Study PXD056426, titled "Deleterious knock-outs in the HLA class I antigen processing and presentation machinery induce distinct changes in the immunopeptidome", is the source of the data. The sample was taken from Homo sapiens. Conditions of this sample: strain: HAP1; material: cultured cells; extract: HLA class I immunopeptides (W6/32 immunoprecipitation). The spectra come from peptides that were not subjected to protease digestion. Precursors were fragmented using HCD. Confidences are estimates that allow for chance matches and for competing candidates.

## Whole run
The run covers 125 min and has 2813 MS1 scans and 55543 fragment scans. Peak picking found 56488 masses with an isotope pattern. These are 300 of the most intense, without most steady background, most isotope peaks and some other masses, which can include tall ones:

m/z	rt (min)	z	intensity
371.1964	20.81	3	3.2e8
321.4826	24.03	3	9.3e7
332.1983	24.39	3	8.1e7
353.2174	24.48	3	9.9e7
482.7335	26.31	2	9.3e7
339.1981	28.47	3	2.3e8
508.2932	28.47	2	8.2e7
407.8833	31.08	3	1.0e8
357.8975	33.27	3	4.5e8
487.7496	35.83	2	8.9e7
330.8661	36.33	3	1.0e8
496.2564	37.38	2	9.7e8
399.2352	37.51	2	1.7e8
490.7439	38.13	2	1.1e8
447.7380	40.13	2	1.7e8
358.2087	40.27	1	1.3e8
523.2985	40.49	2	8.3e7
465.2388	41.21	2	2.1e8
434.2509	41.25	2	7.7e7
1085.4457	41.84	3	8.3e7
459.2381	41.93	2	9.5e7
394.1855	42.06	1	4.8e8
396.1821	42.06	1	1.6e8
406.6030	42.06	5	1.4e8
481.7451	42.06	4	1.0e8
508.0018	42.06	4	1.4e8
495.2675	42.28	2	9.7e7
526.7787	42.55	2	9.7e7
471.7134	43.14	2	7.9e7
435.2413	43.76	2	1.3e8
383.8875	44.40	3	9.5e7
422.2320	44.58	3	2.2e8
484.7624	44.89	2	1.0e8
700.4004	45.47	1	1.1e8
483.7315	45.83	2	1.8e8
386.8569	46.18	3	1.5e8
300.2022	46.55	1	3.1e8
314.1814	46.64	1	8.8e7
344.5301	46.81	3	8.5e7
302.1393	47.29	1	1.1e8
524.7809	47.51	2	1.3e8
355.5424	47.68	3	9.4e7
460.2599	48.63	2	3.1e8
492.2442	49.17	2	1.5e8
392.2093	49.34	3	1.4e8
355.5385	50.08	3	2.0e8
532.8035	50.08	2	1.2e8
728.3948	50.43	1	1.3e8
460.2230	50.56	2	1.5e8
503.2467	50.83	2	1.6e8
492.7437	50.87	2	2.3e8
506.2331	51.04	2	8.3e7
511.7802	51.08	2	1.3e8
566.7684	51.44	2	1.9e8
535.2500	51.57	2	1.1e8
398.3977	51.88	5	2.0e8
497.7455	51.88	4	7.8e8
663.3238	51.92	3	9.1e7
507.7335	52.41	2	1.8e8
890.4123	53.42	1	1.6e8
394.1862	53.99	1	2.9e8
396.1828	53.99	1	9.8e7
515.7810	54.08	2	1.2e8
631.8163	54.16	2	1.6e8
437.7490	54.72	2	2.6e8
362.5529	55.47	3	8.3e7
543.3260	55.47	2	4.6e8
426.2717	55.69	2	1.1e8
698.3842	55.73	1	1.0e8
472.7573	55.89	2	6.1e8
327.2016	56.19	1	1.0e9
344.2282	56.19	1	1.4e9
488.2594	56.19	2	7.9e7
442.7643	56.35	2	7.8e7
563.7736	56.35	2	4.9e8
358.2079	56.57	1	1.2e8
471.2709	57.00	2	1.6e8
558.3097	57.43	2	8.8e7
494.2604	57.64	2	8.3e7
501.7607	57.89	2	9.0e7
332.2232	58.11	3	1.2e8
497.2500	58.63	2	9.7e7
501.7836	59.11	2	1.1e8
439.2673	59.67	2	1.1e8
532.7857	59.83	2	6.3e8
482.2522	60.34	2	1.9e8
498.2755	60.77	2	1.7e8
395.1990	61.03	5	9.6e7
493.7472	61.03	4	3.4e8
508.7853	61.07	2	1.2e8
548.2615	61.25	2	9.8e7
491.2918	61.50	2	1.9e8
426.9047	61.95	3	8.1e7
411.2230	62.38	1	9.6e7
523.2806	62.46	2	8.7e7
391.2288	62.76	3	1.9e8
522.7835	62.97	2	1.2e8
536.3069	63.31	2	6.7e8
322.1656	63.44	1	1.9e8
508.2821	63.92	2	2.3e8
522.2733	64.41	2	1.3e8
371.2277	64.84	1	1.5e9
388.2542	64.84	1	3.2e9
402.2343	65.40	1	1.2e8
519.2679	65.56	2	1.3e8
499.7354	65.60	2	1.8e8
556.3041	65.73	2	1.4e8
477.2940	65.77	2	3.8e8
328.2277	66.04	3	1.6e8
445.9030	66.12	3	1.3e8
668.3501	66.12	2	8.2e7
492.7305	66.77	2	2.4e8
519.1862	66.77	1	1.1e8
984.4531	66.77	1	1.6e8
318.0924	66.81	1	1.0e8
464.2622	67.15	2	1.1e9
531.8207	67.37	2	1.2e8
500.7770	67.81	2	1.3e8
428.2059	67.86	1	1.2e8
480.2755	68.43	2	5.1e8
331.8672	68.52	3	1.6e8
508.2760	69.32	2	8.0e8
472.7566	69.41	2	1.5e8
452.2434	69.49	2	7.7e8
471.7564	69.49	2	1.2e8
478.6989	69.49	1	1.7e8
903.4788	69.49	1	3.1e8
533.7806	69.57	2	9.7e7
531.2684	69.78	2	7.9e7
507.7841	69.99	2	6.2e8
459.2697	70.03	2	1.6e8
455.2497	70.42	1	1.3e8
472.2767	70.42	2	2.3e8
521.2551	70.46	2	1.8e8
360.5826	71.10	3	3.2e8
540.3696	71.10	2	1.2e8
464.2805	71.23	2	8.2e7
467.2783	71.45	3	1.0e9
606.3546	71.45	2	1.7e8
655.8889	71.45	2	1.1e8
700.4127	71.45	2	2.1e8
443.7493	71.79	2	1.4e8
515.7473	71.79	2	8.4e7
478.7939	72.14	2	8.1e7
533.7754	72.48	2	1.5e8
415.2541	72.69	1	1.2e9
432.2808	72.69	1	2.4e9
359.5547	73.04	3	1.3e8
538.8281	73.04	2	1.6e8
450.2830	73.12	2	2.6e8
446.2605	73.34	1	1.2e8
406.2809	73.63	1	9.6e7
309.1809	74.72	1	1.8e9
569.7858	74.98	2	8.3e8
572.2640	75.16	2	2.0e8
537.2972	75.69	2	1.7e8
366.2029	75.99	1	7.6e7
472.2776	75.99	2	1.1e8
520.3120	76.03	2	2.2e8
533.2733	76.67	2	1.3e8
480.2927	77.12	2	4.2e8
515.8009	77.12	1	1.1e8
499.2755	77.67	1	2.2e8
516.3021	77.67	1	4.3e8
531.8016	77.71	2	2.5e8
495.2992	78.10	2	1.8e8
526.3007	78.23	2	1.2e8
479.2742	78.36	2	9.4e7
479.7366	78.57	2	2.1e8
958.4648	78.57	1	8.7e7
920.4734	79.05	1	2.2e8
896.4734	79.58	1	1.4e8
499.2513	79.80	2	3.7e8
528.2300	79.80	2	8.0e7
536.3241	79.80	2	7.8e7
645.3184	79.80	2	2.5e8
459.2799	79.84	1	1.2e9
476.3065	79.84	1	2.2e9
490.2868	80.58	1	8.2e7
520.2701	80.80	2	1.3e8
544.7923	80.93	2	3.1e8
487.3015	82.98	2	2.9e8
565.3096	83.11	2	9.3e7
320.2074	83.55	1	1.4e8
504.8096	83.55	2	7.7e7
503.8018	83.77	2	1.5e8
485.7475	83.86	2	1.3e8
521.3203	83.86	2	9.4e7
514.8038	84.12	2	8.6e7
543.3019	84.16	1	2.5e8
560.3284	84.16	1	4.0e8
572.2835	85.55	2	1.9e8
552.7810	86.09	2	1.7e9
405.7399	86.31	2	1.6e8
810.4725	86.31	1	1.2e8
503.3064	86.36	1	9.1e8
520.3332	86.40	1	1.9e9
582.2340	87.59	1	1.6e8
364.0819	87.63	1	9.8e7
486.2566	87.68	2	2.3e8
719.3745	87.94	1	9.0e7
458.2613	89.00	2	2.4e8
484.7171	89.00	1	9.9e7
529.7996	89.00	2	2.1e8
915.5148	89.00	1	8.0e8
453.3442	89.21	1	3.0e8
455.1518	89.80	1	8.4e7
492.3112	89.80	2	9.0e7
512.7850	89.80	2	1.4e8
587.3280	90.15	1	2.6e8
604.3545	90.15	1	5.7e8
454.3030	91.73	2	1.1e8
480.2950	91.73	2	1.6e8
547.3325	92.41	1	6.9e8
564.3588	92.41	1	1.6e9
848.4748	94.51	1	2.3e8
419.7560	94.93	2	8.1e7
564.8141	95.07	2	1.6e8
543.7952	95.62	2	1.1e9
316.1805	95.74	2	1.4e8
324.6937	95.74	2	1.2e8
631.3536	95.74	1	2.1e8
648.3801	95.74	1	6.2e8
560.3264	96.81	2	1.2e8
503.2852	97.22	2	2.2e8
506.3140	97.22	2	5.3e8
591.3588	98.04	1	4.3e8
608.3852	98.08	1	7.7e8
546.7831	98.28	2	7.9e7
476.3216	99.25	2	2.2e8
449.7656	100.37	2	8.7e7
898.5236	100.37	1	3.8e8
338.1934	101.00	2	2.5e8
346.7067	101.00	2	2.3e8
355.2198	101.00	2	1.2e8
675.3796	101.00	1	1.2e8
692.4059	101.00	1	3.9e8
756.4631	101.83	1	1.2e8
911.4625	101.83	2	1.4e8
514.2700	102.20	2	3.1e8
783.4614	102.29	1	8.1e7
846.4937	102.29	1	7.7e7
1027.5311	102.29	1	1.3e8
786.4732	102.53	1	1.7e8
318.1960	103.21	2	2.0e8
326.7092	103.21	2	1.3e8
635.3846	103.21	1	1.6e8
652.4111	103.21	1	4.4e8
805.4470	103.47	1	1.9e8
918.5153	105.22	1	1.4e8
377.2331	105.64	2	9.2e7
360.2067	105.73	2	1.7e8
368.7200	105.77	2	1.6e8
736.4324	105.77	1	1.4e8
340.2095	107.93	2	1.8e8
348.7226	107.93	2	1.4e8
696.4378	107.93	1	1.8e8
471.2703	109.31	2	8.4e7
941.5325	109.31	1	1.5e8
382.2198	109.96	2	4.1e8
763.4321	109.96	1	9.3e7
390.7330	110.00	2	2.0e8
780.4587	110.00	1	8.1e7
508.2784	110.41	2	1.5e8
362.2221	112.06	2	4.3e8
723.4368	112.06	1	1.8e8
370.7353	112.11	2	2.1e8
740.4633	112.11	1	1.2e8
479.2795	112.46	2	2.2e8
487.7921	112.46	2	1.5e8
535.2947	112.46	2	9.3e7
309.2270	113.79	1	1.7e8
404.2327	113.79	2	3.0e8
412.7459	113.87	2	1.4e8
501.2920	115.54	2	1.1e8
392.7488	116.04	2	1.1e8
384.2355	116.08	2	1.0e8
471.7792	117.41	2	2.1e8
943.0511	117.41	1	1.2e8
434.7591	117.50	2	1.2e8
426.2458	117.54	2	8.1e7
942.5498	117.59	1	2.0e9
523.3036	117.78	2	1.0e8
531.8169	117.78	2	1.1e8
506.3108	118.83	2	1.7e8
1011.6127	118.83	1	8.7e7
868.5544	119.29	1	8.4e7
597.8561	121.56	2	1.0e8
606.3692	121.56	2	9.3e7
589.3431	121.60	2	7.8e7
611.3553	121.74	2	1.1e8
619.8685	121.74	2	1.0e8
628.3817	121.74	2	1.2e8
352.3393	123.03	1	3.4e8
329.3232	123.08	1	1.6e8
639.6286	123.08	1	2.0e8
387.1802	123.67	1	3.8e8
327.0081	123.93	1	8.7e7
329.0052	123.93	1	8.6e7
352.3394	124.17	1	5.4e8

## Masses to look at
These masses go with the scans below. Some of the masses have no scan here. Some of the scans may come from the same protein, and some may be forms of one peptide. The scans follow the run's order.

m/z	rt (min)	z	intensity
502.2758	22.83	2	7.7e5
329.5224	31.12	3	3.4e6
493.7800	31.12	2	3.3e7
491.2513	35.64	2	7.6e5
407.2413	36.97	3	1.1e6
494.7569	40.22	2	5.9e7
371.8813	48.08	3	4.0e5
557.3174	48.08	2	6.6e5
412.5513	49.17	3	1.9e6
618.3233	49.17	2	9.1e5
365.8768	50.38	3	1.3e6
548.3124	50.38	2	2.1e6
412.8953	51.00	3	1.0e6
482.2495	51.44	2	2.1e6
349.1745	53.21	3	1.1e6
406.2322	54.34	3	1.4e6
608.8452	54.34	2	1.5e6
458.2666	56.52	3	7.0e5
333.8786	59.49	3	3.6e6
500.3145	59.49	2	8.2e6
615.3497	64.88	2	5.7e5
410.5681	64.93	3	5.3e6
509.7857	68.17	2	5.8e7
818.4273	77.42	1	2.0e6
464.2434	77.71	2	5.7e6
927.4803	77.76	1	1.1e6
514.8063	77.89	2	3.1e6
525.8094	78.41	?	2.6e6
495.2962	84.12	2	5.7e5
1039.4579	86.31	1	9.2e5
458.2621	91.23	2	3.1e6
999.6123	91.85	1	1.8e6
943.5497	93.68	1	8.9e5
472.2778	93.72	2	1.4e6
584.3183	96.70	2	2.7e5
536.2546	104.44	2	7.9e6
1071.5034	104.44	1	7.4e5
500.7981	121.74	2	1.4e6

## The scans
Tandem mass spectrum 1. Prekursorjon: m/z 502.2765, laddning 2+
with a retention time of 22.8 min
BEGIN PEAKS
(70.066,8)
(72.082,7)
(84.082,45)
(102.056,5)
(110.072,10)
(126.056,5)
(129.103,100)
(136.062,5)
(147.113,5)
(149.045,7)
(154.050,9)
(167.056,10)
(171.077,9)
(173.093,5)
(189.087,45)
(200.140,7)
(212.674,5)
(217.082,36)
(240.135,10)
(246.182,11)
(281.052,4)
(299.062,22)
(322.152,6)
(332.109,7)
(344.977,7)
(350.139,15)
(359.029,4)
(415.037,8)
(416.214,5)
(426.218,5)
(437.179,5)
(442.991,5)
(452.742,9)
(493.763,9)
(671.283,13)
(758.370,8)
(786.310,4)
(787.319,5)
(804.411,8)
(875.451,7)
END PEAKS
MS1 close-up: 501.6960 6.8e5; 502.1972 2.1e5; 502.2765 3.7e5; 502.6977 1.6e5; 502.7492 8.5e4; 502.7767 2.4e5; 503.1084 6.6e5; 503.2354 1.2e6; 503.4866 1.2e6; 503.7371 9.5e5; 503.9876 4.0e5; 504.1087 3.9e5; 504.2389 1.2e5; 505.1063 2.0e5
Ions assigned: 72.082 = V immonium, 84.082 = K-NH3 immonium, 102.056 = E immonium, 200.140 = b2, 246.182 = y2, 416.214 = b4, 493.763 = parent-NH3++, 758.370 = b7, 804.411 = y7, 875.451 = y8
Match: KATDVNEKV
Conf.: 90%
Another precursor seems to contribute: SEDPSHPSM[Oxidation]/2 at m/z 501.70, with 217.082 = b2, 332.109 = b3, 350.139 = y3, 671.283 = y6, 786.310 = y7

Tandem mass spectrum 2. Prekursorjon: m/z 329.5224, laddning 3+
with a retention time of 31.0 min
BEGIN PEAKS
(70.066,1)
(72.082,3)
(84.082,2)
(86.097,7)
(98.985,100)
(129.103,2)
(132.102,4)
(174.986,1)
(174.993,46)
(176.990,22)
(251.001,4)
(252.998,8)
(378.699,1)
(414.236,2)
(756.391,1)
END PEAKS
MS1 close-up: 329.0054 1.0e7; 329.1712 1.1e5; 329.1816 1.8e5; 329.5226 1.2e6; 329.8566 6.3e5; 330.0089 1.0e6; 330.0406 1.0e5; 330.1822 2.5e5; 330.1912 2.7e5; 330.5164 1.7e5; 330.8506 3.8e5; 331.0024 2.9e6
Ions assigned: 70.066 = P immonium, 72.082 = V immonium, 84.082 = K-NH3 immonium, 86.097 = L/I immonium, 132.102 = y1, 378.699 = b7++, 756.391 = b7
Match: KEKPGSEVL
Conf.: 90%

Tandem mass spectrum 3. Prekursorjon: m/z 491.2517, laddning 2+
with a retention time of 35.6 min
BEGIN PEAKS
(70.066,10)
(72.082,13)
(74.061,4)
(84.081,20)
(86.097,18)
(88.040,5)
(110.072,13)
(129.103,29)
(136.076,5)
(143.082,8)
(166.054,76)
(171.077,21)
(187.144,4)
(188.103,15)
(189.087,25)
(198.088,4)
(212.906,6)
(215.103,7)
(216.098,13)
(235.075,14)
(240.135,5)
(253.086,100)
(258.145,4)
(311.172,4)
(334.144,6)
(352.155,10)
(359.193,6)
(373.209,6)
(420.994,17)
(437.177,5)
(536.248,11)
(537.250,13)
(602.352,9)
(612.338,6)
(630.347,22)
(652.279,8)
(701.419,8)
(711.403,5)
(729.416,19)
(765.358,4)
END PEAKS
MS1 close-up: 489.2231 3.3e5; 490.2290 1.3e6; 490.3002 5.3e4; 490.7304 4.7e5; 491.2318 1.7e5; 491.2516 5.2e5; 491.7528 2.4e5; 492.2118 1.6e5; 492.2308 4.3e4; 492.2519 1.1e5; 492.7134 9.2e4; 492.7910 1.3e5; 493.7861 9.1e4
Ions assigned: 72.082 = V immonium, 74.061 = T immonium, 84.081 = K-NH3 immonium, 86.097 = L/I immonium, 166.054 = y1, 189.087 = y2-CH4SO, 235.075 = y2-H2O, 240.135 = b2-H2O, 253.086 = y2, 258.145 = b2, 334.144 = y3-H2O, 352.155 = y3, 359.193 = b3, 373.209 = internal-TTGI, 602.352 = a6, 612.338 = b6-H2O, 630.347 = b6, 701.419 = a7, 711.403 = b7-H2O, 729.416 = b7
Match: KETTGIVSM[Oxidation]
Conf.: 99%

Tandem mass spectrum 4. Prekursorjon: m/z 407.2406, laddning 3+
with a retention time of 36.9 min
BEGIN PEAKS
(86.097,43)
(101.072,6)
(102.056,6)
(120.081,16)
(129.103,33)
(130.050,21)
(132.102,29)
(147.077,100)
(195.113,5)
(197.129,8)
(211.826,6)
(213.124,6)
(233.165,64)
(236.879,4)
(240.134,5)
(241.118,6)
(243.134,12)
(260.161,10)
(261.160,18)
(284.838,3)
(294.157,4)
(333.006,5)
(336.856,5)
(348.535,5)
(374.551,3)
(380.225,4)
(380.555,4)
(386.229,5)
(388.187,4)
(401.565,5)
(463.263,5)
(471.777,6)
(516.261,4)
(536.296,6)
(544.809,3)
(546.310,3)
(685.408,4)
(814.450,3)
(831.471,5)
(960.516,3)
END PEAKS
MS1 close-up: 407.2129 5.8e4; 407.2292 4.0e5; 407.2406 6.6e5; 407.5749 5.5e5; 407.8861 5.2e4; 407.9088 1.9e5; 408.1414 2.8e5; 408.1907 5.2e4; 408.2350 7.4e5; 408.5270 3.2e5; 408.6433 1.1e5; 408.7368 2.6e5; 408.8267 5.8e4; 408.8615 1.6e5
Ions assigned: 86.097 = L/I immonium, 101.072 = Q immonium, 102.056 = E immonium, 120.081 = F immonium, 132.102 = y1, 240.134 = b2-H2O, 241.118 = b2-NH3, 243.134 = y2-H2O, 388.187 = b3-NH3, 401.565 = parent-NH3+++, 471.777 = b8-NH3++, 536.296 = b9-NH3++, 544.809 = b9++, 546.310 = y9++
Match: KEFAKKVQEL
Conf.: 60%

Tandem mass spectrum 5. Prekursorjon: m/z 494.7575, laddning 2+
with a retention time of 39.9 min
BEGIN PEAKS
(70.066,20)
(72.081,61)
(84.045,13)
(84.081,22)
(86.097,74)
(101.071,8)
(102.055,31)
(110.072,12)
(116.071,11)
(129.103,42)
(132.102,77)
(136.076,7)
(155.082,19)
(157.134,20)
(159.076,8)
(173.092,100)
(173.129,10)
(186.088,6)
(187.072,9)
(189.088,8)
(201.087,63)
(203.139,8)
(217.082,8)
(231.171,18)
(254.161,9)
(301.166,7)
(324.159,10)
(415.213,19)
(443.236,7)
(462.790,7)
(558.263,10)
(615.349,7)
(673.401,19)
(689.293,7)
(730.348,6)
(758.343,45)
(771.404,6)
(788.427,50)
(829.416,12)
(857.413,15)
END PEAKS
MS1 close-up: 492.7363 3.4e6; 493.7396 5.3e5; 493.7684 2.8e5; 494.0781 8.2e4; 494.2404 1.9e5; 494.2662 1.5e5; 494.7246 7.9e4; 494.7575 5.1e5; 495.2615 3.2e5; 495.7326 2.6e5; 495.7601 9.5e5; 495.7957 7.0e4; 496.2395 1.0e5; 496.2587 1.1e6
Ions assigned: 72.081 = V immonium, 84.045 = E-H2O immonium, 86.097 = L/I immonium, 101.071 = Q immonium, 102.055 = E immonium, 132.102 = y1, 173.092 = a2, 186.088 = internal-GQ, 189.088 = internal-DT-CO, 201.087 = b2, 217.082 = internal-DT, 231.171 = y2, 443.236 = internal-TRGQ, 673.401 = y6, 730.348 = a7, 758.343 = b7, 771.404 = y7-NH3, 788.427 = y7, 829.416 = a8, 857.413 = b8
Match: AEDTRGQVL
Conf.: 98%

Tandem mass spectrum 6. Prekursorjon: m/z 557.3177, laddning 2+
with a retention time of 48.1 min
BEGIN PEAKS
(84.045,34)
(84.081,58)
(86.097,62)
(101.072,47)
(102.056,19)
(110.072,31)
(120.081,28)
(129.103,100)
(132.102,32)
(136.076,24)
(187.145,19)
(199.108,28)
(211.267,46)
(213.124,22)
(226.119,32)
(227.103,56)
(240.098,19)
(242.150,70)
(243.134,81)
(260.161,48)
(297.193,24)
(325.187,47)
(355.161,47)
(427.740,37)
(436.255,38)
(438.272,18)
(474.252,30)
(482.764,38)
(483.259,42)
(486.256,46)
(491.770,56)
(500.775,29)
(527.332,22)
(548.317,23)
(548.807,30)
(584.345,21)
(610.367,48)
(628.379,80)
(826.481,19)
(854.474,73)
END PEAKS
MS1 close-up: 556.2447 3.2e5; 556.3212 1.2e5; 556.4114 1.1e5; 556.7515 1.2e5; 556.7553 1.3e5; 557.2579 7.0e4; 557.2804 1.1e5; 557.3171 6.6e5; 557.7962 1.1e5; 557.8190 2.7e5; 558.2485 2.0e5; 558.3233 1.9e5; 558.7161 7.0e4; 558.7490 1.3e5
Ions assigned: 84.045 = E-H2O immonium, 84.081 = K-NH3 immonium, 86.097 = L/I immonium, 101.072 = Q immonium, 102.056 = E immonium, 132.102 = y1, 199.108 = internal-TP, 227.103 = internal-PE, 242.150 = y2-H2O, 243.134 = y2-NH3, 260.161 = y2, 355.161 = internal-PEQ, 427.740 = b7++, 482.764 = b8-H2O++, 483.259 = b8-NH3++, 486.256 = y4, 491.770 = b8++, 527.332 = b4, 548.317 = parent-H2O++, 548.807 = parent-NH3++, 610.367 = b5-H2O, 628.379 = b5, 826.481 = a7, 854.474 = b7
Match: REKLTPEQL
Conf.: 99%

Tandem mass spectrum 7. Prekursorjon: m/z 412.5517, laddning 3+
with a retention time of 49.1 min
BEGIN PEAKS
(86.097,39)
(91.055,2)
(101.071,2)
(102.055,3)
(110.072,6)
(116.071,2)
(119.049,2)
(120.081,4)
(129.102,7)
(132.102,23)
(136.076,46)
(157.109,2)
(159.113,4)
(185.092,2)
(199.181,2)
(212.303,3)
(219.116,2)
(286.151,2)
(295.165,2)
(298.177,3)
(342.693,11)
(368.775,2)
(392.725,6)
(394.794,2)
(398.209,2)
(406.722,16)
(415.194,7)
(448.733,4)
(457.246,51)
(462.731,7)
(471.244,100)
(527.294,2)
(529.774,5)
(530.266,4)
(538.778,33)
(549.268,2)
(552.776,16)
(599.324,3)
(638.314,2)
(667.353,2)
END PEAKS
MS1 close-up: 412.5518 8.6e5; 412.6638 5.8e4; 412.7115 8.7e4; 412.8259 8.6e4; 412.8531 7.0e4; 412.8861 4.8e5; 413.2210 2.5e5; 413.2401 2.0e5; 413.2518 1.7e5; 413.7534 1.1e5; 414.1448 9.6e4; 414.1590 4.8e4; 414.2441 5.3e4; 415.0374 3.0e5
Ions assigned: 86.097 = L/I immonium, 101.071 = Q immonium, 102.055 = E immonium, 132.102 = y1, 136.076 = Y immonium, 286.151 = b2, 295.165 = y2, 342.693 = b5++, 398.209 = b6-NH3++, 406.722 = b6++, 415.194 = b3, 462.731 = b7-NH3++, 471.244 = b7++, 527.294 = internal-EIRQ, 552.776 = b8++, 667.353 = b5-NH3
Match: REEIRQEYL
Conf.: 99%

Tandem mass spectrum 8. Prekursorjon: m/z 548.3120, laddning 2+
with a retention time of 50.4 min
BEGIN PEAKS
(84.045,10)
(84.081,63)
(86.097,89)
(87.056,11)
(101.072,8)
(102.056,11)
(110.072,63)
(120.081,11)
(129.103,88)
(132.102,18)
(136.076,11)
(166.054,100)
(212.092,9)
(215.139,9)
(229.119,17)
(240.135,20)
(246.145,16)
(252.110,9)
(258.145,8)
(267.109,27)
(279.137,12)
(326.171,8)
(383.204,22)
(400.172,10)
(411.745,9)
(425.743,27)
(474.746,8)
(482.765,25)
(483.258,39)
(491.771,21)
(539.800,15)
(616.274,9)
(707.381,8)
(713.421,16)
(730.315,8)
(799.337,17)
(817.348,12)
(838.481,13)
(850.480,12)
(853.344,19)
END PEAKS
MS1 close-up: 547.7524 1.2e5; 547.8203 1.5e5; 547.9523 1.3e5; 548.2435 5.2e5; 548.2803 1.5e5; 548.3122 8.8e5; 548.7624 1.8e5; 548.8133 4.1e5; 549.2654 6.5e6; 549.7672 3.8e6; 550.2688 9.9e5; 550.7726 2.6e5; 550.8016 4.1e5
Ions assigned: 84.045 = E-H2O immonium, 84.081 = K-NH3 immonium, 86.097 = L/I immonium, 87.056 = N immonium, 101.072 = Q immonium, 102.056 = E immonium, 110.072 = H immonium, 132.102 = y1, 215.139 = internal-TL, 229.119 = y2-NH3, 240.135 = b2-H2O, 246.145 = y2, 252.110 = internal-HN, 258.145 = b2, 383.204 = y3, 425.743 = b7++, 482.765 = b8++, 539.800 = parent-NH3++, 707.381 = y6-H2O, 713.421 = b6, 838.481 = y7, 850.480 = b7
Match: KELQTLHNL
Conf.: 99%

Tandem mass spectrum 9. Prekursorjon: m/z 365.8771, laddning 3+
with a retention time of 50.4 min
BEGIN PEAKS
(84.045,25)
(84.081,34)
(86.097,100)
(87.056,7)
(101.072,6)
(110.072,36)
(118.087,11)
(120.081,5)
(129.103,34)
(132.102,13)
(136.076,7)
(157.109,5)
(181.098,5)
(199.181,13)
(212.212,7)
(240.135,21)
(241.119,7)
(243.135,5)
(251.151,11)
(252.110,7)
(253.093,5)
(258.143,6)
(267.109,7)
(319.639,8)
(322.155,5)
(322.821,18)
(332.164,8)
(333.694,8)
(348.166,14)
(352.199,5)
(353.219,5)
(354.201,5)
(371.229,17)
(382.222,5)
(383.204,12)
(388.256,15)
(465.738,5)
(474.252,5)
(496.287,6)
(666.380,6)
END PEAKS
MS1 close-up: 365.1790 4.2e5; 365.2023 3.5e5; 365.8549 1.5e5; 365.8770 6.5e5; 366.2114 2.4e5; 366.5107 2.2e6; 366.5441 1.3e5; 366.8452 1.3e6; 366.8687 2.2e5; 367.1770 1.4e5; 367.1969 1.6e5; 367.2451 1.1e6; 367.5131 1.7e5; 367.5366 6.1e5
The same neutral mass as scan 8, at another charge and at about the same time. The peaks in common include scan 8's b2, y1 and y3.
Ions assigned: 84.045 = E-H2O immonium, 84.081 = K-NH3 immonium, 86.097 = L/I immonium, 87.056 = N immonium, 101.072 = Q immonium, 110.072 = H immonium, 132.102 = y1, 240.135 = b2-H2O, 241.119 = b2-NH3, 243.135 = internal-EL, 251.151 = internal-LH, 252.110 = internal-HN, 258.143 = b2, 352.199 = internal-TLH, 353.219 = b3-H2O, 354.201 = b3-NH3, 371.229 = b3, 383.204 = y3, 474.252 = b8-NH3++, 496.287 = y4
Match: KELQTLHNL
Conf.: 99%

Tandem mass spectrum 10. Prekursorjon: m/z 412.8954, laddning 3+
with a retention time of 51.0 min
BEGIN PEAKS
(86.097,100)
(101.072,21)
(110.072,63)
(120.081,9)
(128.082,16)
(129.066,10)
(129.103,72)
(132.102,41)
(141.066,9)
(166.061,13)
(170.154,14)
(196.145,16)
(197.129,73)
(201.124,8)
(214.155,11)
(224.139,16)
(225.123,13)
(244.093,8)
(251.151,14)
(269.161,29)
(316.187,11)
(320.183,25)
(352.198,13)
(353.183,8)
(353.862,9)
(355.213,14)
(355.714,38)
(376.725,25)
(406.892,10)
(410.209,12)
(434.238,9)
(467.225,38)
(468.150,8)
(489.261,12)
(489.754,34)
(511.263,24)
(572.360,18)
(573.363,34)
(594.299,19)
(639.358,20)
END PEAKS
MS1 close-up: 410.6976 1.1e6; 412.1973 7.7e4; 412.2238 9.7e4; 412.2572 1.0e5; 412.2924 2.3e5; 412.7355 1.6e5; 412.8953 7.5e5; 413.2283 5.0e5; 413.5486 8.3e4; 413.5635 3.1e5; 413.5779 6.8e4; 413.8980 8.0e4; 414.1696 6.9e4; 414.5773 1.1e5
Ions assigned: 86.097 = L/I immonium, 101.072 = a1, 110.072 = H immonium, 132.102 = y1, 214.155 = a2, 224.139 = b2-H2O, 225.123 = b2-NH3, 244.093 = internal-QD, 251.151 = y2-H2O, 269.161 = y2, 320.183 = y5++, 352.198 = b3-H2O, 353.183 = b3-NH3, 376.725 = y6++, 406.892 = parent-H2O+++, 434.238 = y7++, 467.225 = b4-H2O, 489.261 = y8-H2O++, 489.754 = y8-NH3++, 511.263 = y4, 639.358 = y5
Match: QLQDLKNQHL
Conf.: 99%

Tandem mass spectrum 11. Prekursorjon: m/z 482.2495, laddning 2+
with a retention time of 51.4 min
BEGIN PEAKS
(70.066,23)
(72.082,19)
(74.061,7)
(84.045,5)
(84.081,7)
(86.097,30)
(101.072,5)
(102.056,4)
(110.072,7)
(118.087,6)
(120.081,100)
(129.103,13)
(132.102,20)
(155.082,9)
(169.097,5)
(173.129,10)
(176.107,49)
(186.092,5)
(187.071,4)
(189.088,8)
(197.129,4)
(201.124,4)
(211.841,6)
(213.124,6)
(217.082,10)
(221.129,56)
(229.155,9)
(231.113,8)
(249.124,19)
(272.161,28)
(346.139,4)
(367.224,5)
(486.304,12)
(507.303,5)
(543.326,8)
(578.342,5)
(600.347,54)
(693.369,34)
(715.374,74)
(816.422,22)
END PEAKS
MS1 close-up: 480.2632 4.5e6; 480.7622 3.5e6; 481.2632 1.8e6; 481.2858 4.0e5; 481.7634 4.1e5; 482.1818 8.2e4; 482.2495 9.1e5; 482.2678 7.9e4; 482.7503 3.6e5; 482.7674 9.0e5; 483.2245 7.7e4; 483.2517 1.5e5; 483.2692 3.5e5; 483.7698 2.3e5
Ions assigned: 70.066 = P immonium, 74.061 = T immonium, 86.097 = L/I immonium, 120.081 = F immonium, 132.102 = y1, 155.082 = internal-GP, 189.088 = internal-TD-CO, 217.082 = internal-TD, 221.129 = a2, 231.113 = b2-H2O, 249.124 = b2, 346.139 = b3-H2O, 486.304 = y4, 543.326 = y5, 600.347 = y6, 715.374 = y7, 816.422 = y8
Match: FTDGGPRTL
Conf.: 99%

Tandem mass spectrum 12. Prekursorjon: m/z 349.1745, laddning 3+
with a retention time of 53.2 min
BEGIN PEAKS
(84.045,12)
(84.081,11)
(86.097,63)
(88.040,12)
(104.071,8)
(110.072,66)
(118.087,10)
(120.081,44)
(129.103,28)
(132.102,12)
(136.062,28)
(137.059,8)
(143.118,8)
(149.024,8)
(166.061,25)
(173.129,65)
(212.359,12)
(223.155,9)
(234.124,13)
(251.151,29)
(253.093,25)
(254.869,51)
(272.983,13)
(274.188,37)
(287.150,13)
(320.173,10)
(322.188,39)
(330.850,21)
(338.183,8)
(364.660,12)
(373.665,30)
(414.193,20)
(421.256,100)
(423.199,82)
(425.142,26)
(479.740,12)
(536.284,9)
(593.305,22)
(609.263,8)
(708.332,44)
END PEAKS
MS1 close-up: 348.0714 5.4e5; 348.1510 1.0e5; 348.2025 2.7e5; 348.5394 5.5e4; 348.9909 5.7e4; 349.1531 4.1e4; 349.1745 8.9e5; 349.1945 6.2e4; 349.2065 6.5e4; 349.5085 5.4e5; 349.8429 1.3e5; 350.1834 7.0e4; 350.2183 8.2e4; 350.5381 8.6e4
Ions assigned: 86.097 = L/I immonium, 88.040 = D immonium, 110.072 = H immonium, 118.087 = y1, 120.081 = F immonium, 173.129 = a2, 223.155 = internal-IH-CO, 251.151 = internal-IH, 253.093 = internal-HD, 274.188 = y2, 320.173 = b3-H2O, 338.183 = b3, 414.193 = y7-H2O++, 421.256 = y3, 423.199 = y7++, 425.142 = internal-HDGD, 479.740 = y8++, 536.284 = y4, 593.305 = y5, 708.332 = y6
Match: SIHDGDFRV
Conf.: 99%

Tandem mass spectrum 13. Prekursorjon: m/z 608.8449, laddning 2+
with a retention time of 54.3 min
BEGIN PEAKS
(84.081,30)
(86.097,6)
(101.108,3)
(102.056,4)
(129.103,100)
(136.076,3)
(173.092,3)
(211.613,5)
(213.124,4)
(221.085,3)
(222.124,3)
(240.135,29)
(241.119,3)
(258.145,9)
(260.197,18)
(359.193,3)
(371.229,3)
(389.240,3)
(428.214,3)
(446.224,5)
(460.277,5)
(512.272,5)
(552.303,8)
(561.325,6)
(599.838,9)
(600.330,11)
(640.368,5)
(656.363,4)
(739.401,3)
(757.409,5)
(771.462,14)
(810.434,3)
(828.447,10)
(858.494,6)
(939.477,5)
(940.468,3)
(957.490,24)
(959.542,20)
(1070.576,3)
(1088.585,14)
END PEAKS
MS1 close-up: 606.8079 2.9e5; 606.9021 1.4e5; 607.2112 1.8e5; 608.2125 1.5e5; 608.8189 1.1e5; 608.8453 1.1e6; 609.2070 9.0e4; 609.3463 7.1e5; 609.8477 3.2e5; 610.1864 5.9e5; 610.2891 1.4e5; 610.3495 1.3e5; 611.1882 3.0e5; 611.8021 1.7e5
Ions assigned: 84.081 = K-NH3 immonium, 86.097 = L/I immonium, 101.108 = a1, 102.056 = E immonium, 173.092 = internal-TA, 240.135 = b2-H2O, 241.119 = b2-NH3, 258.145 = b2, 260.197 = y2, 359.193 = b3, 371.229 = y3-H2O, 389.240 = y3, 428.214 = b4-H2O, 446.224 = b4, 460.277 = y4, 512.272 = internal-PLTAE, 561.325 = y5, 599.838 = parent-H2O++, 600.330 = parent-NH3++, 640.368 = internal-PLTAEK, 656.363 = b6, 739.401 = b7-H2O, 757.409 = b7, 771.462 = y7, 810.434 = b8-H2O, 828.447 = b8, 858.494 = y8, 939.477 = b9-H2O, 940.468 = b9-NH3, 957.490 = b9, 959.542 = y9, 1070.576 = y10-H2O, 1088.585 = y10
Match: KETSPLTAEKL
Conf.: 99%

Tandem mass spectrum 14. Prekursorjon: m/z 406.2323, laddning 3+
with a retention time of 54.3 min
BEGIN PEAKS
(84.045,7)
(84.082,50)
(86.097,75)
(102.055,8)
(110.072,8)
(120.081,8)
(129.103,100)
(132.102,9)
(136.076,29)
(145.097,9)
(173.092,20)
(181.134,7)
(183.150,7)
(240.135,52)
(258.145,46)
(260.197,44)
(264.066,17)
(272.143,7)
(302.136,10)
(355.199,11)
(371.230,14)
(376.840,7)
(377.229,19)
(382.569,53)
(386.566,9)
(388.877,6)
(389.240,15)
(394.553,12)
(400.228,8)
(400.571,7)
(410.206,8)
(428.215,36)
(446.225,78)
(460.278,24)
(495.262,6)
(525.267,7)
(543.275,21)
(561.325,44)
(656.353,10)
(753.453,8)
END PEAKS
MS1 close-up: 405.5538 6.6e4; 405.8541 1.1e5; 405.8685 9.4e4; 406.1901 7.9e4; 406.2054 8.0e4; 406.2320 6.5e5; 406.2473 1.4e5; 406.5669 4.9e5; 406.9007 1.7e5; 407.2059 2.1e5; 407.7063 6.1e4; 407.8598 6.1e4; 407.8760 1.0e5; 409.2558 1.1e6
The same neutral mass as scan 13, in a different charge state and at about the same time. Shared peaks include scan 13's b2, b4, y2, y3, y4 and y5.
Ions assigned: 84.045 = E-H2O immonium, 84.082 = K-NH3 immonium, 86.097 = L/I immonium, 102.055 = E immonium, 132.102 = y1, 145.097 = internal-TA-CO, 173.092 = internal-TA, 240.135 = b2-H2O, 258.145 = b2, 260.197 = y2, 272.143 = b5++, 302.136 = internal-TAE, 371.230 = y3-H2O, 377.229 = y7-H2O++, 389.240 = y3, 400.228 = parent-H2O+++, 428.215 = b4-H2O, 446.225 = b4, 460.278 = y4, 525.267 = b5-H2O, 543.275 = b5, 561.325 = y5, 753.453 = y7-H2O
Match: KETSPLTAEKL
Conf.: 99%

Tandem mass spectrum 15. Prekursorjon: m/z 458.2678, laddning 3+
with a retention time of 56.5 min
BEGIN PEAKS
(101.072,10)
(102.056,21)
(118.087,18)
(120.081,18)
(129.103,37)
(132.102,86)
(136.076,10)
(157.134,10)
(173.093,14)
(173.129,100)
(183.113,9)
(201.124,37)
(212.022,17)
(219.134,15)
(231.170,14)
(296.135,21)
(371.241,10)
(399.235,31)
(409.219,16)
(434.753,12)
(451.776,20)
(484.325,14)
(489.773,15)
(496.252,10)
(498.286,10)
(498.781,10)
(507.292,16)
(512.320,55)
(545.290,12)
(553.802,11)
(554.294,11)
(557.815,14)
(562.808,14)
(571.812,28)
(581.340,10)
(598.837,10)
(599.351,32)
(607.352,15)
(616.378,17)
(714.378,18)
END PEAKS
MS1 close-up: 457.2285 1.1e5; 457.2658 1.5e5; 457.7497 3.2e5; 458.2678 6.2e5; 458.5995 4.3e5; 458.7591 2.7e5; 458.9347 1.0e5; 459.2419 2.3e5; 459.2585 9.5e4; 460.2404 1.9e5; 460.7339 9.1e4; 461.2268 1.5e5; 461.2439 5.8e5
Ions assigned: 101.072 = Q immonium, 102.056 = E immonium, 132.102 = y1, 231.170 = y2, 371.241 = a3, 399.235 = b3, 434.753 = b8-NH3++, 484.325 = a4, 498.286 = b9-H2O++, 498.781 = b9-NH3++, 507.292 = b9++, 512.320 = b4, 562.808 = b10-H2O++, 571.812 = b10++, 581.340 = b5-H2O, 599.351 = b5
Match: REIISKGTQEVL
Conf.: 99%

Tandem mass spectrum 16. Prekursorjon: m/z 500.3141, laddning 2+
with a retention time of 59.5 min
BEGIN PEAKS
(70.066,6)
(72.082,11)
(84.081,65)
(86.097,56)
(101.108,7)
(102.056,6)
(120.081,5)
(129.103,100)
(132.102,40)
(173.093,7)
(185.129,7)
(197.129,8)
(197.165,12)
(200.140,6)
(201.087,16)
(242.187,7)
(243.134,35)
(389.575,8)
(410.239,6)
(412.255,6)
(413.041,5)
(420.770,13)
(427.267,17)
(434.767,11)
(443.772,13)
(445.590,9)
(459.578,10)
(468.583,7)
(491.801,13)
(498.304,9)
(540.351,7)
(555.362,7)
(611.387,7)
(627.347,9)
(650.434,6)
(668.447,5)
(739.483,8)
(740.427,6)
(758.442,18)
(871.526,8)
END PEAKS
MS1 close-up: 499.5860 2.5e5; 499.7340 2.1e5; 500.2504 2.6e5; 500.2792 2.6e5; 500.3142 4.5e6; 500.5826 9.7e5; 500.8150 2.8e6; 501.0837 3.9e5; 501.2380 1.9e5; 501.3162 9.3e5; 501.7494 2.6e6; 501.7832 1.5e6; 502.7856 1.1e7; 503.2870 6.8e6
Ions assigned: 84.081 = K-NH3 immonium, 86.097 = L/I immonium, 101.108 = a1, 102.056 = E immonium, 132.102 = y1, 173.093 = internal-AE-CO, 185.129 = internal-LA, 200.140 = internal-AK, 201.087 = internal-AE, 242.187 = b2, 243.134 = y2-H2O, 410.239 = b4-NH3, 427.267 = b4, 434.767 = b8++, 491.801 = parent-NH3++, 555.362 = b5, 650.434 = b6-H2O, 668.447 = b6, 739.483 = b7, 740.427 = y7-H2O, 758.442 = y7, 871.526 = y8
Match: KLNAKLAEL
Conf.: 99%

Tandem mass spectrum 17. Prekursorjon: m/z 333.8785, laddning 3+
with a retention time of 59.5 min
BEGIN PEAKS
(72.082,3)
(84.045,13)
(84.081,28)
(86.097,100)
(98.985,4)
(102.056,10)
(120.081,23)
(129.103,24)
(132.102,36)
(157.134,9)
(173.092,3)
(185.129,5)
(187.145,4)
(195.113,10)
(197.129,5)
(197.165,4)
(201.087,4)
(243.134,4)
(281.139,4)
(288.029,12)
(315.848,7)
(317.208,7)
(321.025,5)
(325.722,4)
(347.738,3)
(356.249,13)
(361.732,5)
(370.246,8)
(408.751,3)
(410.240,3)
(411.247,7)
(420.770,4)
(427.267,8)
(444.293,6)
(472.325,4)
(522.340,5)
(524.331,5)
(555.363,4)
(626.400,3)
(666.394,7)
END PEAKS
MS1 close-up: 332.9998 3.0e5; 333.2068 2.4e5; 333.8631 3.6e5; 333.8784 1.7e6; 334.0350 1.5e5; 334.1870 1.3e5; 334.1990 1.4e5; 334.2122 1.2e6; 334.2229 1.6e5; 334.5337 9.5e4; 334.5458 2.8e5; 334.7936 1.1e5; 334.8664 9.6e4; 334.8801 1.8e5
The same neutral mass as scan 16, at another charge and at about the same time. The peaks in common include scan 16's b4, b5 and y1.
Ions assigned: 84.045 = E-H2O immonium, 84.081 = K-NH3 immonium, 86.097 = L/I immonium, 102.056 = E immonium, 132.102 = y1, 157.134 = internal-LA-CO, 173.092 = internal-AE-CO, 185.129 = internal-LA, 201.087 = internal-AE, 243.134 = y2-H2O, 325.722 = b6-H2O++, 361.732 = b7-NH3++, 370.246 = b7++, 410.240 = b4-NH3, 427.267 = b4, 555.363 = b5
Match: KLNAKLAEL
Conf.: 98%

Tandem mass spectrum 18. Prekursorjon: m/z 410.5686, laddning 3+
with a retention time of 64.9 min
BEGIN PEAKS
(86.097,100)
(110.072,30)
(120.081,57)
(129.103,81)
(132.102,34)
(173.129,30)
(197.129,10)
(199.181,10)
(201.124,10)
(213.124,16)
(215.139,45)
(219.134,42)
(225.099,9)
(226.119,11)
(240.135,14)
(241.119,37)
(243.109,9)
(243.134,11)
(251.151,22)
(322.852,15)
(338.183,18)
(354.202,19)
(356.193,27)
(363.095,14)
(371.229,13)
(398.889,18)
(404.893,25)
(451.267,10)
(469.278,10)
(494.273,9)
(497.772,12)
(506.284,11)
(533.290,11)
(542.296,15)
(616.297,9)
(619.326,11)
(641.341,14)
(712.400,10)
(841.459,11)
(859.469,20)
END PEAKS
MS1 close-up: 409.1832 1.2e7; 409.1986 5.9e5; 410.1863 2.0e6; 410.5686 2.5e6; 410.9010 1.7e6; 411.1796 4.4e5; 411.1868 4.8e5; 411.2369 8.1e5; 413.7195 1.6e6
Ions assigned: 86.097 = L/I immonium, 110.072 = H immonium, 120.081 = F immonium, 132.102 = y1, 201.124 = y2-H2O, 215.139 = internal-EI-CO, 219.134 = y2, 225.099 = internal-HS, 240.135 = b2-H2O, 241.119 = b2-NH3, 243.134 = internal-EI, 251.151 = internal-IH, 338.183 = y3-H2O, 354.202 = b3-NH3, 356.193 = y3, 371.229 = b3, 404.893 = parent-NH3+++, 451.267 = y4-H2O, 469.278 = y4, 494.273 = internal-DKIH, 497.772 = b8-NH3++, 506.284 = b8++, 542.296 = y9-H2O++, 616.297 = b5-NH3, 712.400 = y6, 841.459 = y7-H2O, 859.469 = y7
Match: KEIFDKIHSL
Conf.: 99%

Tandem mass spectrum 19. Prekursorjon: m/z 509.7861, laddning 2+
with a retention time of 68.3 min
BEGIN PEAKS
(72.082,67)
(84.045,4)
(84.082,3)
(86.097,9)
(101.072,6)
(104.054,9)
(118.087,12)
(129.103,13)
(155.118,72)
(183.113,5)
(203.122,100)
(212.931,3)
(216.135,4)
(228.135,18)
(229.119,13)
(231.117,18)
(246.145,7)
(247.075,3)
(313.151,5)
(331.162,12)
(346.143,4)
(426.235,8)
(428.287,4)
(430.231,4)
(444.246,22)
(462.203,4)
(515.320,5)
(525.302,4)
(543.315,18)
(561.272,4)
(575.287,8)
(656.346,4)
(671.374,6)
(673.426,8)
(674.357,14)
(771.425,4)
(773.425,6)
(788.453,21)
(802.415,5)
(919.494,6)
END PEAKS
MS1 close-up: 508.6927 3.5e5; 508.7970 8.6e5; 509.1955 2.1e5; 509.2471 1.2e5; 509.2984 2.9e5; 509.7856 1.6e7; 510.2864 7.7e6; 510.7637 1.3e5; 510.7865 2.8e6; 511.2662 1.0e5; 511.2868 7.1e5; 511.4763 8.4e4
Ions assigned: 72.082 = V immonium, 84.045 = Q-NH3 immonium, 84.082 = K-NH3 immonium, 86.097 = L/I immonium, 101.072 = Q immonium, 104.054 = M immonium, 118.087 = y1, 203.122 = a2, 216.135 = internal-SK, 228.135 = y2-H2O, 229.119 = y2-NH3, 231.117 = b2, 246.145 = y2, 247.075 = internal-MD, 313.151 = internal-DSK-H2O, 331.162 = internal-DSK, 346.143 = b3, 428.287 = internal-SKIV, 444.246 = internal-DSKI, 462.203 = internal-MDSK, 561.272 = b5, 656.346 = b6-H2O, 673.426 = y6, 674.357 = b6, 771.425 = y7-NH3, 773.425 = b7, 788.453 = y7, 919.494 = y8
Match: VMDSKIVQV
Conf.: 99%

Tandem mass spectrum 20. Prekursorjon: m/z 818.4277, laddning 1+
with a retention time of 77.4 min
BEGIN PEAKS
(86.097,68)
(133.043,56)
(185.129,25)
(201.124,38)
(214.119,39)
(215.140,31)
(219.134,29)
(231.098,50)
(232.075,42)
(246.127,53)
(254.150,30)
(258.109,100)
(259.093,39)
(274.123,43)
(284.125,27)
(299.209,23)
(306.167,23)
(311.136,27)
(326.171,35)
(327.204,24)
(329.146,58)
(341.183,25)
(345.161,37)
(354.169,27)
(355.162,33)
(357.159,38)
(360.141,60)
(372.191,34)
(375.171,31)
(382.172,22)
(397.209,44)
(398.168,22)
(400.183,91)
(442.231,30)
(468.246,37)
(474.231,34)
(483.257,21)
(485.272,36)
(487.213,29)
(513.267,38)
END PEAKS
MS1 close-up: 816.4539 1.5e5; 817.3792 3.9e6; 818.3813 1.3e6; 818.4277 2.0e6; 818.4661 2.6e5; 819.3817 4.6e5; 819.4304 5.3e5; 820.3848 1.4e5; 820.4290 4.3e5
Ions assigned: 86.097 = L/I immonium, 201.124 = y2-H2O, 214.119 = internal-AAA, 219.134 = y2, 258.109 = b3, 306.167 = y3, 311.136 = b4-H2O, 327.204 = internal-AAAL, 329.146 = b4, 372.191 = a5, 382.172 = b5-H2O, 400.183 = b5, 485.272 = a6, 513.267 = b6
Match: GEAAALSSL
Conf.: 98%

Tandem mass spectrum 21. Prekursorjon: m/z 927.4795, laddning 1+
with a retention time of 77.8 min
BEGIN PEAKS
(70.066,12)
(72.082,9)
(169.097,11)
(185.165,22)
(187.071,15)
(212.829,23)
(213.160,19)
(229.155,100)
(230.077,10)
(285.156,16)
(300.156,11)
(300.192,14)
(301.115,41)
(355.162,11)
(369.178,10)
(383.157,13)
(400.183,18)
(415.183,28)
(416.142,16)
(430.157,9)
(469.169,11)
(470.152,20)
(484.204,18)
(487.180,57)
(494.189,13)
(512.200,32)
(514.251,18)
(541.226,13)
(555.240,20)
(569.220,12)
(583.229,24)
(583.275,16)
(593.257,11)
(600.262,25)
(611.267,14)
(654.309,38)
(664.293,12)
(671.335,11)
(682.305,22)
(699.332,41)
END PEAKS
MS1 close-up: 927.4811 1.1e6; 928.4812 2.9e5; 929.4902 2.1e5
Ions assigned: 70.066 = P immonium, 72.082 = V immonium, 185.165 = a2, 213.160 = b2, 229.155 = y2, 300.156 = internal-LGE, 300.192 = y3, 301.115 = internal-DNA, 415.183 = internal-LGED, 416.142 = internal-GEDN, 430.157 = internal-EDNA, 514.251 = b5, 611.267 = b6-NH3, 671.335 = a7, 682.305 = b7-NH3, 699.332 = b7
Match: VLGEDNAPL
Conf.: 99%

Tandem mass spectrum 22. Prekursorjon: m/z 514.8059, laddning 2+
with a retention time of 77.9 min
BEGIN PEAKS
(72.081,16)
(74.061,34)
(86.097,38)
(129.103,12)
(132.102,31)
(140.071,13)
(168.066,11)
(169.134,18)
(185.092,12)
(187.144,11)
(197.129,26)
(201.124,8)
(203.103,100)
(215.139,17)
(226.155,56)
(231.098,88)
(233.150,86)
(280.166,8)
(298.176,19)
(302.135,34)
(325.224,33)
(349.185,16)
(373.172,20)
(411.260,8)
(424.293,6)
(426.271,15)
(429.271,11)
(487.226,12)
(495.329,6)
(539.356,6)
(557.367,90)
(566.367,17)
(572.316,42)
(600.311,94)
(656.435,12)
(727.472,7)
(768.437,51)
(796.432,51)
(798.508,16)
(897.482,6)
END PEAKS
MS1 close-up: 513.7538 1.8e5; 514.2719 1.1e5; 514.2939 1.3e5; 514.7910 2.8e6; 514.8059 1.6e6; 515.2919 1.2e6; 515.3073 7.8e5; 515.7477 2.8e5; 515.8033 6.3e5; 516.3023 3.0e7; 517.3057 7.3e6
Ions assigned: 72.081 = V immonium, 74.061 = a1, 86.097 = L/I immonium, 132.102 = y1, 169.134 = internal-VP-CO, 197.129 = internal-VP, 201.124 = internal-VT, 203.103 = a2, 215.139 = y2-H2O, 226.155 = internal-PK, 231.098 = b2, 233.150 = y2, 302.135 = b3, 325.224 = internal-VPK, 373.172 = b4, 424.293 = internal-VPKV, 426.271 = internal-PKVT, 539.356 = y5-H2O, 557.367 = y5, 656.435 = y6, 727.472 = y7, 798.508 = y8
Match: TEAAVPKVTL
Conf.: 99%

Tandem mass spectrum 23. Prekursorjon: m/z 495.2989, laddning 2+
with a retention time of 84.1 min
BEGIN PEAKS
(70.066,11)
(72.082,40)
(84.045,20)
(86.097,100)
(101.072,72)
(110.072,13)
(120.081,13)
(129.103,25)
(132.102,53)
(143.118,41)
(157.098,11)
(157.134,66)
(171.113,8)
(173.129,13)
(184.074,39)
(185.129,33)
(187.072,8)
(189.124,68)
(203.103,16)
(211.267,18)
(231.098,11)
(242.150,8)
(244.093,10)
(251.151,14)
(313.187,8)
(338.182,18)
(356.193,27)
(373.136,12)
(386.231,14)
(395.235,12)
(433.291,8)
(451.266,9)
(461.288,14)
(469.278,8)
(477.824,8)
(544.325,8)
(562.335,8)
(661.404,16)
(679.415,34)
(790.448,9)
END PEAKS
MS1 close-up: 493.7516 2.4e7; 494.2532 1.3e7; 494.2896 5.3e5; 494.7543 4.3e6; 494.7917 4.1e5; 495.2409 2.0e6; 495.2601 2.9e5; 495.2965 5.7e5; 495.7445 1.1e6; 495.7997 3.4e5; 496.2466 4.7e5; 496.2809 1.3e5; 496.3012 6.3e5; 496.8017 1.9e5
Ions assigned: 84.045 = E-H2O immonium, 86.097 = L/I immonium, 132.102 = y1, 203.103 = a2, 231.098 = b2
Match: TETLALTKL
Conf.: 80%

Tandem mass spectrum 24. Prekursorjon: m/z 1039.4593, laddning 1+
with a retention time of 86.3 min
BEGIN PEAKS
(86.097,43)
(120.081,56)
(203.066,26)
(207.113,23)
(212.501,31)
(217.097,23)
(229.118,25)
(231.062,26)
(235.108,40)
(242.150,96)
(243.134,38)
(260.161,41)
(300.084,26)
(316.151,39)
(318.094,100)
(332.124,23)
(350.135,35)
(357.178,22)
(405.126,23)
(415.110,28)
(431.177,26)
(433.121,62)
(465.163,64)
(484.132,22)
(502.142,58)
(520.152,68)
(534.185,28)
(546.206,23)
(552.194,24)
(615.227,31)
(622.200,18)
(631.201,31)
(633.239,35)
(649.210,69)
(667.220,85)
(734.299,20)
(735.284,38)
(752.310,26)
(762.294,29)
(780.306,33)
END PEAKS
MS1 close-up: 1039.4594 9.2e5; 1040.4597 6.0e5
Ions assigned: 86.097 = L/I immonium, 120.081 = F immonium, 207.113 = a2, 235.108 = b2, 242.150 = y2-H2O, 260.161 = y2, 300.084 = internal-SDD-H2O, 316.151 = internal-SDL, 318.094 = internal-SDD, 350.135 = b3, 357.178 = internal-DLQ, 405.126 = internal-SDDS, 431.177 = internal-DSDL, 433.121 = internal-DDSD, 465.163 = b4, 534.185 = b5-H2O, 552.194 = b5, 649.210 = b6-H2O, 667.220 = b6, 752.310 = a7, 762.294 = b7-H2O, 780.306 = b7
Match: FSDDSDLQL
Conf.: 98%

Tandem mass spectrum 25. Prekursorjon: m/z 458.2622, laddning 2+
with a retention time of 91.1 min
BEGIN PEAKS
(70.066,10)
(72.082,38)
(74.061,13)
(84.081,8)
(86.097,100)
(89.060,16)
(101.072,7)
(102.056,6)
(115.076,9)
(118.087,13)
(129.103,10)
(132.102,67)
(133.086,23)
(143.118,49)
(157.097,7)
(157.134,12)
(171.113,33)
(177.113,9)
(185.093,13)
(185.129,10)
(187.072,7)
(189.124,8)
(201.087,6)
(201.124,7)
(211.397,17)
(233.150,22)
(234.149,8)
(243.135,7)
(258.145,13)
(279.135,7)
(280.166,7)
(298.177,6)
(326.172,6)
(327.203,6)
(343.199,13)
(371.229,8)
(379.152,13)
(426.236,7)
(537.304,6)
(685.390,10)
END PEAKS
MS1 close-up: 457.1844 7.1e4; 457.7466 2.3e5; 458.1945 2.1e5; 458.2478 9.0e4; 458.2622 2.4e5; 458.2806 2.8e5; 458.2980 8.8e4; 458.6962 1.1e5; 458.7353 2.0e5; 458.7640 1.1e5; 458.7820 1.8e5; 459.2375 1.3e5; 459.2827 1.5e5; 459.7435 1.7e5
Ions assigned: 70.066 = P immonium, 74.061 = T immonium, 86.097 = L/I immonium, 132.102 = y1, 143.118 = a2, 171.113 = b2, 189.124 = y2, 201.124 = internal-LS, 258.145 = b3, 371.229 = y4-H2O, 426.236 = b5
Match: GLSAPTISGL
Conf.: 85%
Next best: LASATPVSGI (5%)

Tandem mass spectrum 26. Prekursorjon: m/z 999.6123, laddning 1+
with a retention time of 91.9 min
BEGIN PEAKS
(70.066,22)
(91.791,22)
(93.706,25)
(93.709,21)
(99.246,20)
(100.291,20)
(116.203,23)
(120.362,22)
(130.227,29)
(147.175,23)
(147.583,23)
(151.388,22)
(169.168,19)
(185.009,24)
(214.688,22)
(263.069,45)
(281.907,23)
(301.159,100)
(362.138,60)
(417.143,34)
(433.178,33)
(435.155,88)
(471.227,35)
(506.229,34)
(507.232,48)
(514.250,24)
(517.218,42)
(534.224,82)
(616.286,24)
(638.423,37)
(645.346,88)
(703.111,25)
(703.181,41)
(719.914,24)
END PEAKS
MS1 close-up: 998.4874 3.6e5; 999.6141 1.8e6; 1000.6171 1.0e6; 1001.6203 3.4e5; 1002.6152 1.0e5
Ions assigned: 70.066 = P immonium, 638.423 = b6, 645.346 = y6
Match: KLLPSVTEL
Conf.: 90%

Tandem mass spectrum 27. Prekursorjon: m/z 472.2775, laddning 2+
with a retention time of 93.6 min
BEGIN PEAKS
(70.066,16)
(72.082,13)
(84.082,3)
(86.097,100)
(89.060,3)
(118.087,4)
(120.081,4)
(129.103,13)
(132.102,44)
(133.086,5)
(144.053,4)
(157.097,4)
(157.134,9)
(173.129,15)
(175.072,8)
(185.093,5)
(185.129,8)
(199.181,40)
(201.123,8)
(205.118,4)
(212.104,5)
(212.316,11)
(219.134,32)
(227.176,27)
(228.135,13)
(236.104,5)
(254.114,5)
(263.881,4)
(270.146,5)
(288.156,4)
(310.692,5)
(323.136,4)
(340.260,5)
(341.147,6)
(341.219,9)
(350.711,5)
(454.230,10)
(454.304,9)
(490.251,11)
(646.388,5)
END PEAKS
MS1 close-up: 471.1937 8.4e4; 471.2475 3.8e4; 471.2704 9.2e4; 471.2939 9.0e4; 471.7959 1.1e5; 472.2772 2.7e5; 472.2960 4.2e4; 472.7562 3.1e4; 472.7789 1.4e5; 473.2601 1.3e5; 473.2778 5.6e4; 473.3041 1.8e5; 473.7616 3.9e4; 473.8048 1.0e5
Ions assigned: 70.066 = P immonium, 86.097 = L/I immonium, 132.102 = y1, 157.097 = internal-PS-CO, 175.072 = internal-SS, 185.093 = internal-PS, 199.181 = a2, 201.123 = y2-H2O, 212.104 = internal-NP, 219.134 = y2, 227.176 = b2, 228.135 = internal-IN, 288.156 = y3-H2O, 340.260 = b3, 341.219 = internal-IIN, 454.304 = b4, 490.251 = y5
Match: IIINPSSSL
Conf.: 98%

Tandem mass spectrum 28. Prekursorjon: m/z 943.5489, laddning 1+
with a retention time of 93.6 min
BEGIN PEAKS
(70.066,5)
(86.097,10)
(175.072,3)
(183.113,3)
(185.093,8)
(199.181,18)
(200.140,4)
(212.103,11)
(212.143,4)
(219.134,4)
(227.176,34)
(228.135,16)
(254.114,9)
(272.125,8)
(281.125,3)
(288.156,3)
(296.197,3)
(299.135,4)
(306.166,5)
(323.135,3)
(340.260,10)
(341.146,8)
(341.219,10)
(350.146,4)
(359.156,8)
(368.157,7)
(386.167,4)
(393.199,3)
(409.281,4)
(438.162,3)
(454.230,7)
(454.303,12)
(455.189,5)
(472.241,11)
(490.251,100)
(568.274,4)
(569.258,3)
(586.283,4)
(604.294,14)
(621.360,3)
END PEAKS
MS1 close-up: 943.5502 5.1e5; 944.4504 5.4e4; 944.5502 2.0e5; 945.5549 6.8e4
The same neutral mass as scan 27, in a different charge state and at about the same time. Shared peaks include scan 27's b2, b3, b4, y2 and y5.
Ions assigned: 70.066 = P immonium, 86.097 = L/I immonium, 175.072 = internal-SS, 185.093 = internal-PS, 199.181 = a2, 200.140 = internal-IN-CO, 212.103 = internal-NP, 219.134 = y2, 227.176 = b2, 228.135 = internal-IN, 254.114 = internal-PSS-H2O, 272.125 = internal-PSS, 281.125 = internal-NPS-H2O, 288.156 = y3-H2O, 299.135 = internal-NPS, 306.166 = y3, 340.260 = b3, 341.219 = internal-IIN, 359.156 = internal-PSSS, 386.167 = internal-NPSS, 393.199 = y4, 454.303 = b4, 472.241 = y5-H2O, 490.251 = y5, 586.283 = y6-H2O, 604.294 = y6, 621.360 = b6-NH3
Match: IIINPSSSL
Conf.: 99%

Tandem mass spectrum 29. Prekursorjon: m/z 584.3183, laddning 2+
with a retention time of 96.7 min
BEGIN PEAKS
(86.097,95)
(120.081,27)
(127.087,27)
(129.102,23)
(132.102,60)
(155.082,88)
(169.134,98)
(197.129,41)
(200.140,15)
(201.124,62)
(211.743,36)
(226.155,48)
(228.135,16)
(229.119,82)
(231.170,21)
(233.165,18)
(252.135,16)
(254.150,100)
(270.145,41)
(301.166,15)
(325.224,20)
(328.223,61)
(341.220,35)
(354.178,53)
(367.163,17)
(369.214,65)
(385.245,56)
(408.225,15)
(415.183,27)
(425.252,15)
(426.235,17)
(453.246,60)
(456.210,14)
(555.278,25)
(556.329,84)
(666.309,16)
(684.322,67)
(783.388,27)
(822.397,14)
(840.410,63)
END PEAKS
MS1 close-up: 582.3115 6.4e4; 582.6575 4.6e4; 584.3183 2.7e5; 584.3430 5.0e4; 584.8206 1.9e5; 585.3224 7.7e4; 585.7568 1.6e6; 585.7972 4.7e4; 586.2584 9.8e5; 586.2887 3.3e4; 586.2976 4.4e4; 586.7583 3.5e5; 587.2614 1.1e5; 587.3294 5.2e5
Ions assigned: 86.097 = L/I immonium, 132.102 = y1, 201.124 = a2, 228.135 = internal-AVG, 229.119 = b2, 231.170 = y2, 252.135 = internal-PTA-H2O, 254.150 = internal-VGP, 270.145 = internal-PTA, 328.223 = y3, 369.214 = internal-PTAV, 385.245 = y4, 415.183 = b4, 426.235 = internal-PTAVG, 666.309 = b7-H2O, 684.322 = b7, 783.388 = b8, 822.397 = b9-H2O, 840.410 = b9
Match: VEADPTAVGPVL
Conf.: 99%

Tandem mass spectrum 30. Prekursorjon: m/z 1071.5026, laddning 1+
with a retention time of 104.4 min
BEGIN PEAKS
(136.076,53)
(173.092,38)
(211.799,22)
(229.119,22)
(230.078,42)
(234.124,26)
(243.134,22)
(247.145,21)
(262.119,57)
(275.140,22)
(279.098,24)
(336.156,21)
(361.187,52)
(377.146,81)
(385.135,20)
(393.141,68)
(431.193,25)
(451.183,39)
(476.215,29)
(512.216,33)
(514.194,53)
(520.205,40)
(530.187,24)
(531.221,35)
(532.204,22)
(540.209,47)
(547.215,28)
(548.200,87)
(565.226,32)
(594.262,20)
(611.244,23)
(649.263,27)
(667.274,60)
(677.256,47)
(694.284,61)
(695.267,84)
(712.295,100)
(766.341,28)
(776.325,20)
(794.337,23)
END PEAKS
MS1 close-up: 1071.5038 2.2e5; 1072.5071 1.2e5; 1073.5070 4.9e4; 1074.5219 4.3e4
Ions assigned: 136.076 = Y immonium, 173.092 = b2, 243.134 = y2-H2O, 336.156 = b3, 361.187 = internal-NFV, 377.146 = internal-DNF, 393.141 = internal-YDN, 451.183 = b4, 476.215 = internal-DNFV, 540.209 = internal-YDNF, 547.215 = b5-H2O, 548.200 = b5-NH3, 565.226 = b5, 694.284 = b6-H2O, 695.267 = b6-NH3, 712.295 = b6, 794.337 = b7-NH3
Match: TAYDNFVEL
Conf.: 98%

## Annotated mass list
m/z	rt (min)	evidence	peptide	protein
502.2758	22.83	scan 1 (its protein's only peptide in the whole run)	KATDVNEKV	GADL1 (rests on one peptide)
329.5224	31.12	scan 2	KEKPGSEVL	RIF1
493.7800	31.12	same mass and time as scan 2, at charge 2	KEKPGSEVL	RIF1
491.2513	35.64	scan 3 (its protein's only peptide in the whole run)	KETTGIVSM[Oxidation]	VPS45 (rests on one peptide)
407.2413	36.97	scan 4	KEFAKKVQEL (uncertain)	EXOC5, if the peptide is right
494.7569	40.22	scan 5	AEDTRGQVL	LAMB2
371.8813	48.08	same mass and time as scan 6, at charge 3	REKLTPEQL	COA3
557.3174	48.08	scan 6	REKLTPEQL	COA3
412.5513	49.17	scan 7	REEIRQEYL	KIF18A
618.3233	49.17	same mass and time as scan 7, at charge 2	REEIRQEYL	KIF18A
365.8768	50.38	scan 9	KELQTLHNL	KIF5B
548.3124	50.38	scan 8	KELQTLHNL	KIF5B
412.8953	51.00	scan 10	QLQDLKNQHL	SMC1A
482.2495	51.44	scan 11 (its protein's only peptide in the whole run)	FTDGGPRTL	HEG1 (rests on one peptide)
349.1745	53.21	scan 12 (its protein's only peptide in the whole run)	SIHDGDFRV	SC5D (rests on one peptide)
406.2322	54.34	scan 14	KETSPLTAEKL	CCND2
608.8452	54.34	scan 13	KETSPLTAEKL	CCND2
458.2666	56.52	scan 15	REIISKGTQEVL	LRRC40
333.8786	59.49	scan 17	KLNAKLAEL	MAT2A
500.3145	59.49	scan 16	KLNAKLAEL	MAT2A
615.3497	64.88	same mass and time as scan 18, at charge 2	KEIFDKIHSL	GLE1
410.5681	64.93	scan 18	KEIFDKIHSL	GLE1
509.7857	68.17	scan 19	VMDSKIVQV	KPNA6 (or a close relative)
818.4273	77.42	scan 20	GEAAALSSL	CDAN1
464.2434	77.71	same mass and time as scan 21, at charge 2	VLGEDNAPL	KISS1R
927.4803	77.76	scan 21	VLGEDNAPL	KISS1R
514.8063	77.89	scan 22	TEAAVPKVTL	PPRC1
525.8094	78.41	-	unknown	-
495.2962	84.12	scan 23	TETLALTKL (uncertain)	RIF1, if the peptide is right
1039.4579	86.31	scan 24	FSDDSDLQL	KPNA6
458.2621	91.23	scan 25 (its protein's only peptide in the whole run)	GLSAPTISGL	MTMR11 (rests on one peptide)
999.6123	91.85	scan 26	KLLPSVTEL	TAF1 (or a close relative)
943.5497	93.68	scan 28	IIINPSSSL	RNF216
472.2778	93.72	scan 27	IIINPSSSL	RNF216
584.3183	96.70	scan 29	VEADPTAVGPVL	PPRC1
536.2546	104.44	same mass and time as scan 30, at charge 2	TAYDNFVEL	PDCD6IP
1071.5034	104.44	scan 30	TAYDNFVEL	PDCD6IP
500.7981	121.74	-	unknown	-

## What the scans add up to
- Scans 19 and 24: 2 peptides of Importin subunit alpha-7 (KPNA6, O60684). These scans cover residues 90-98 and 432-440 of its 536 residues. 1 of the peptides could also come from a close relative.
- Scans 22 and 29: 2 peptides of Peroxisome proliferator-activated receptor gamma coactivator-related protein 1 (PPRC1, Q5VV67). These scans cover residues 398-407 and 590-601 of its 1664 residues.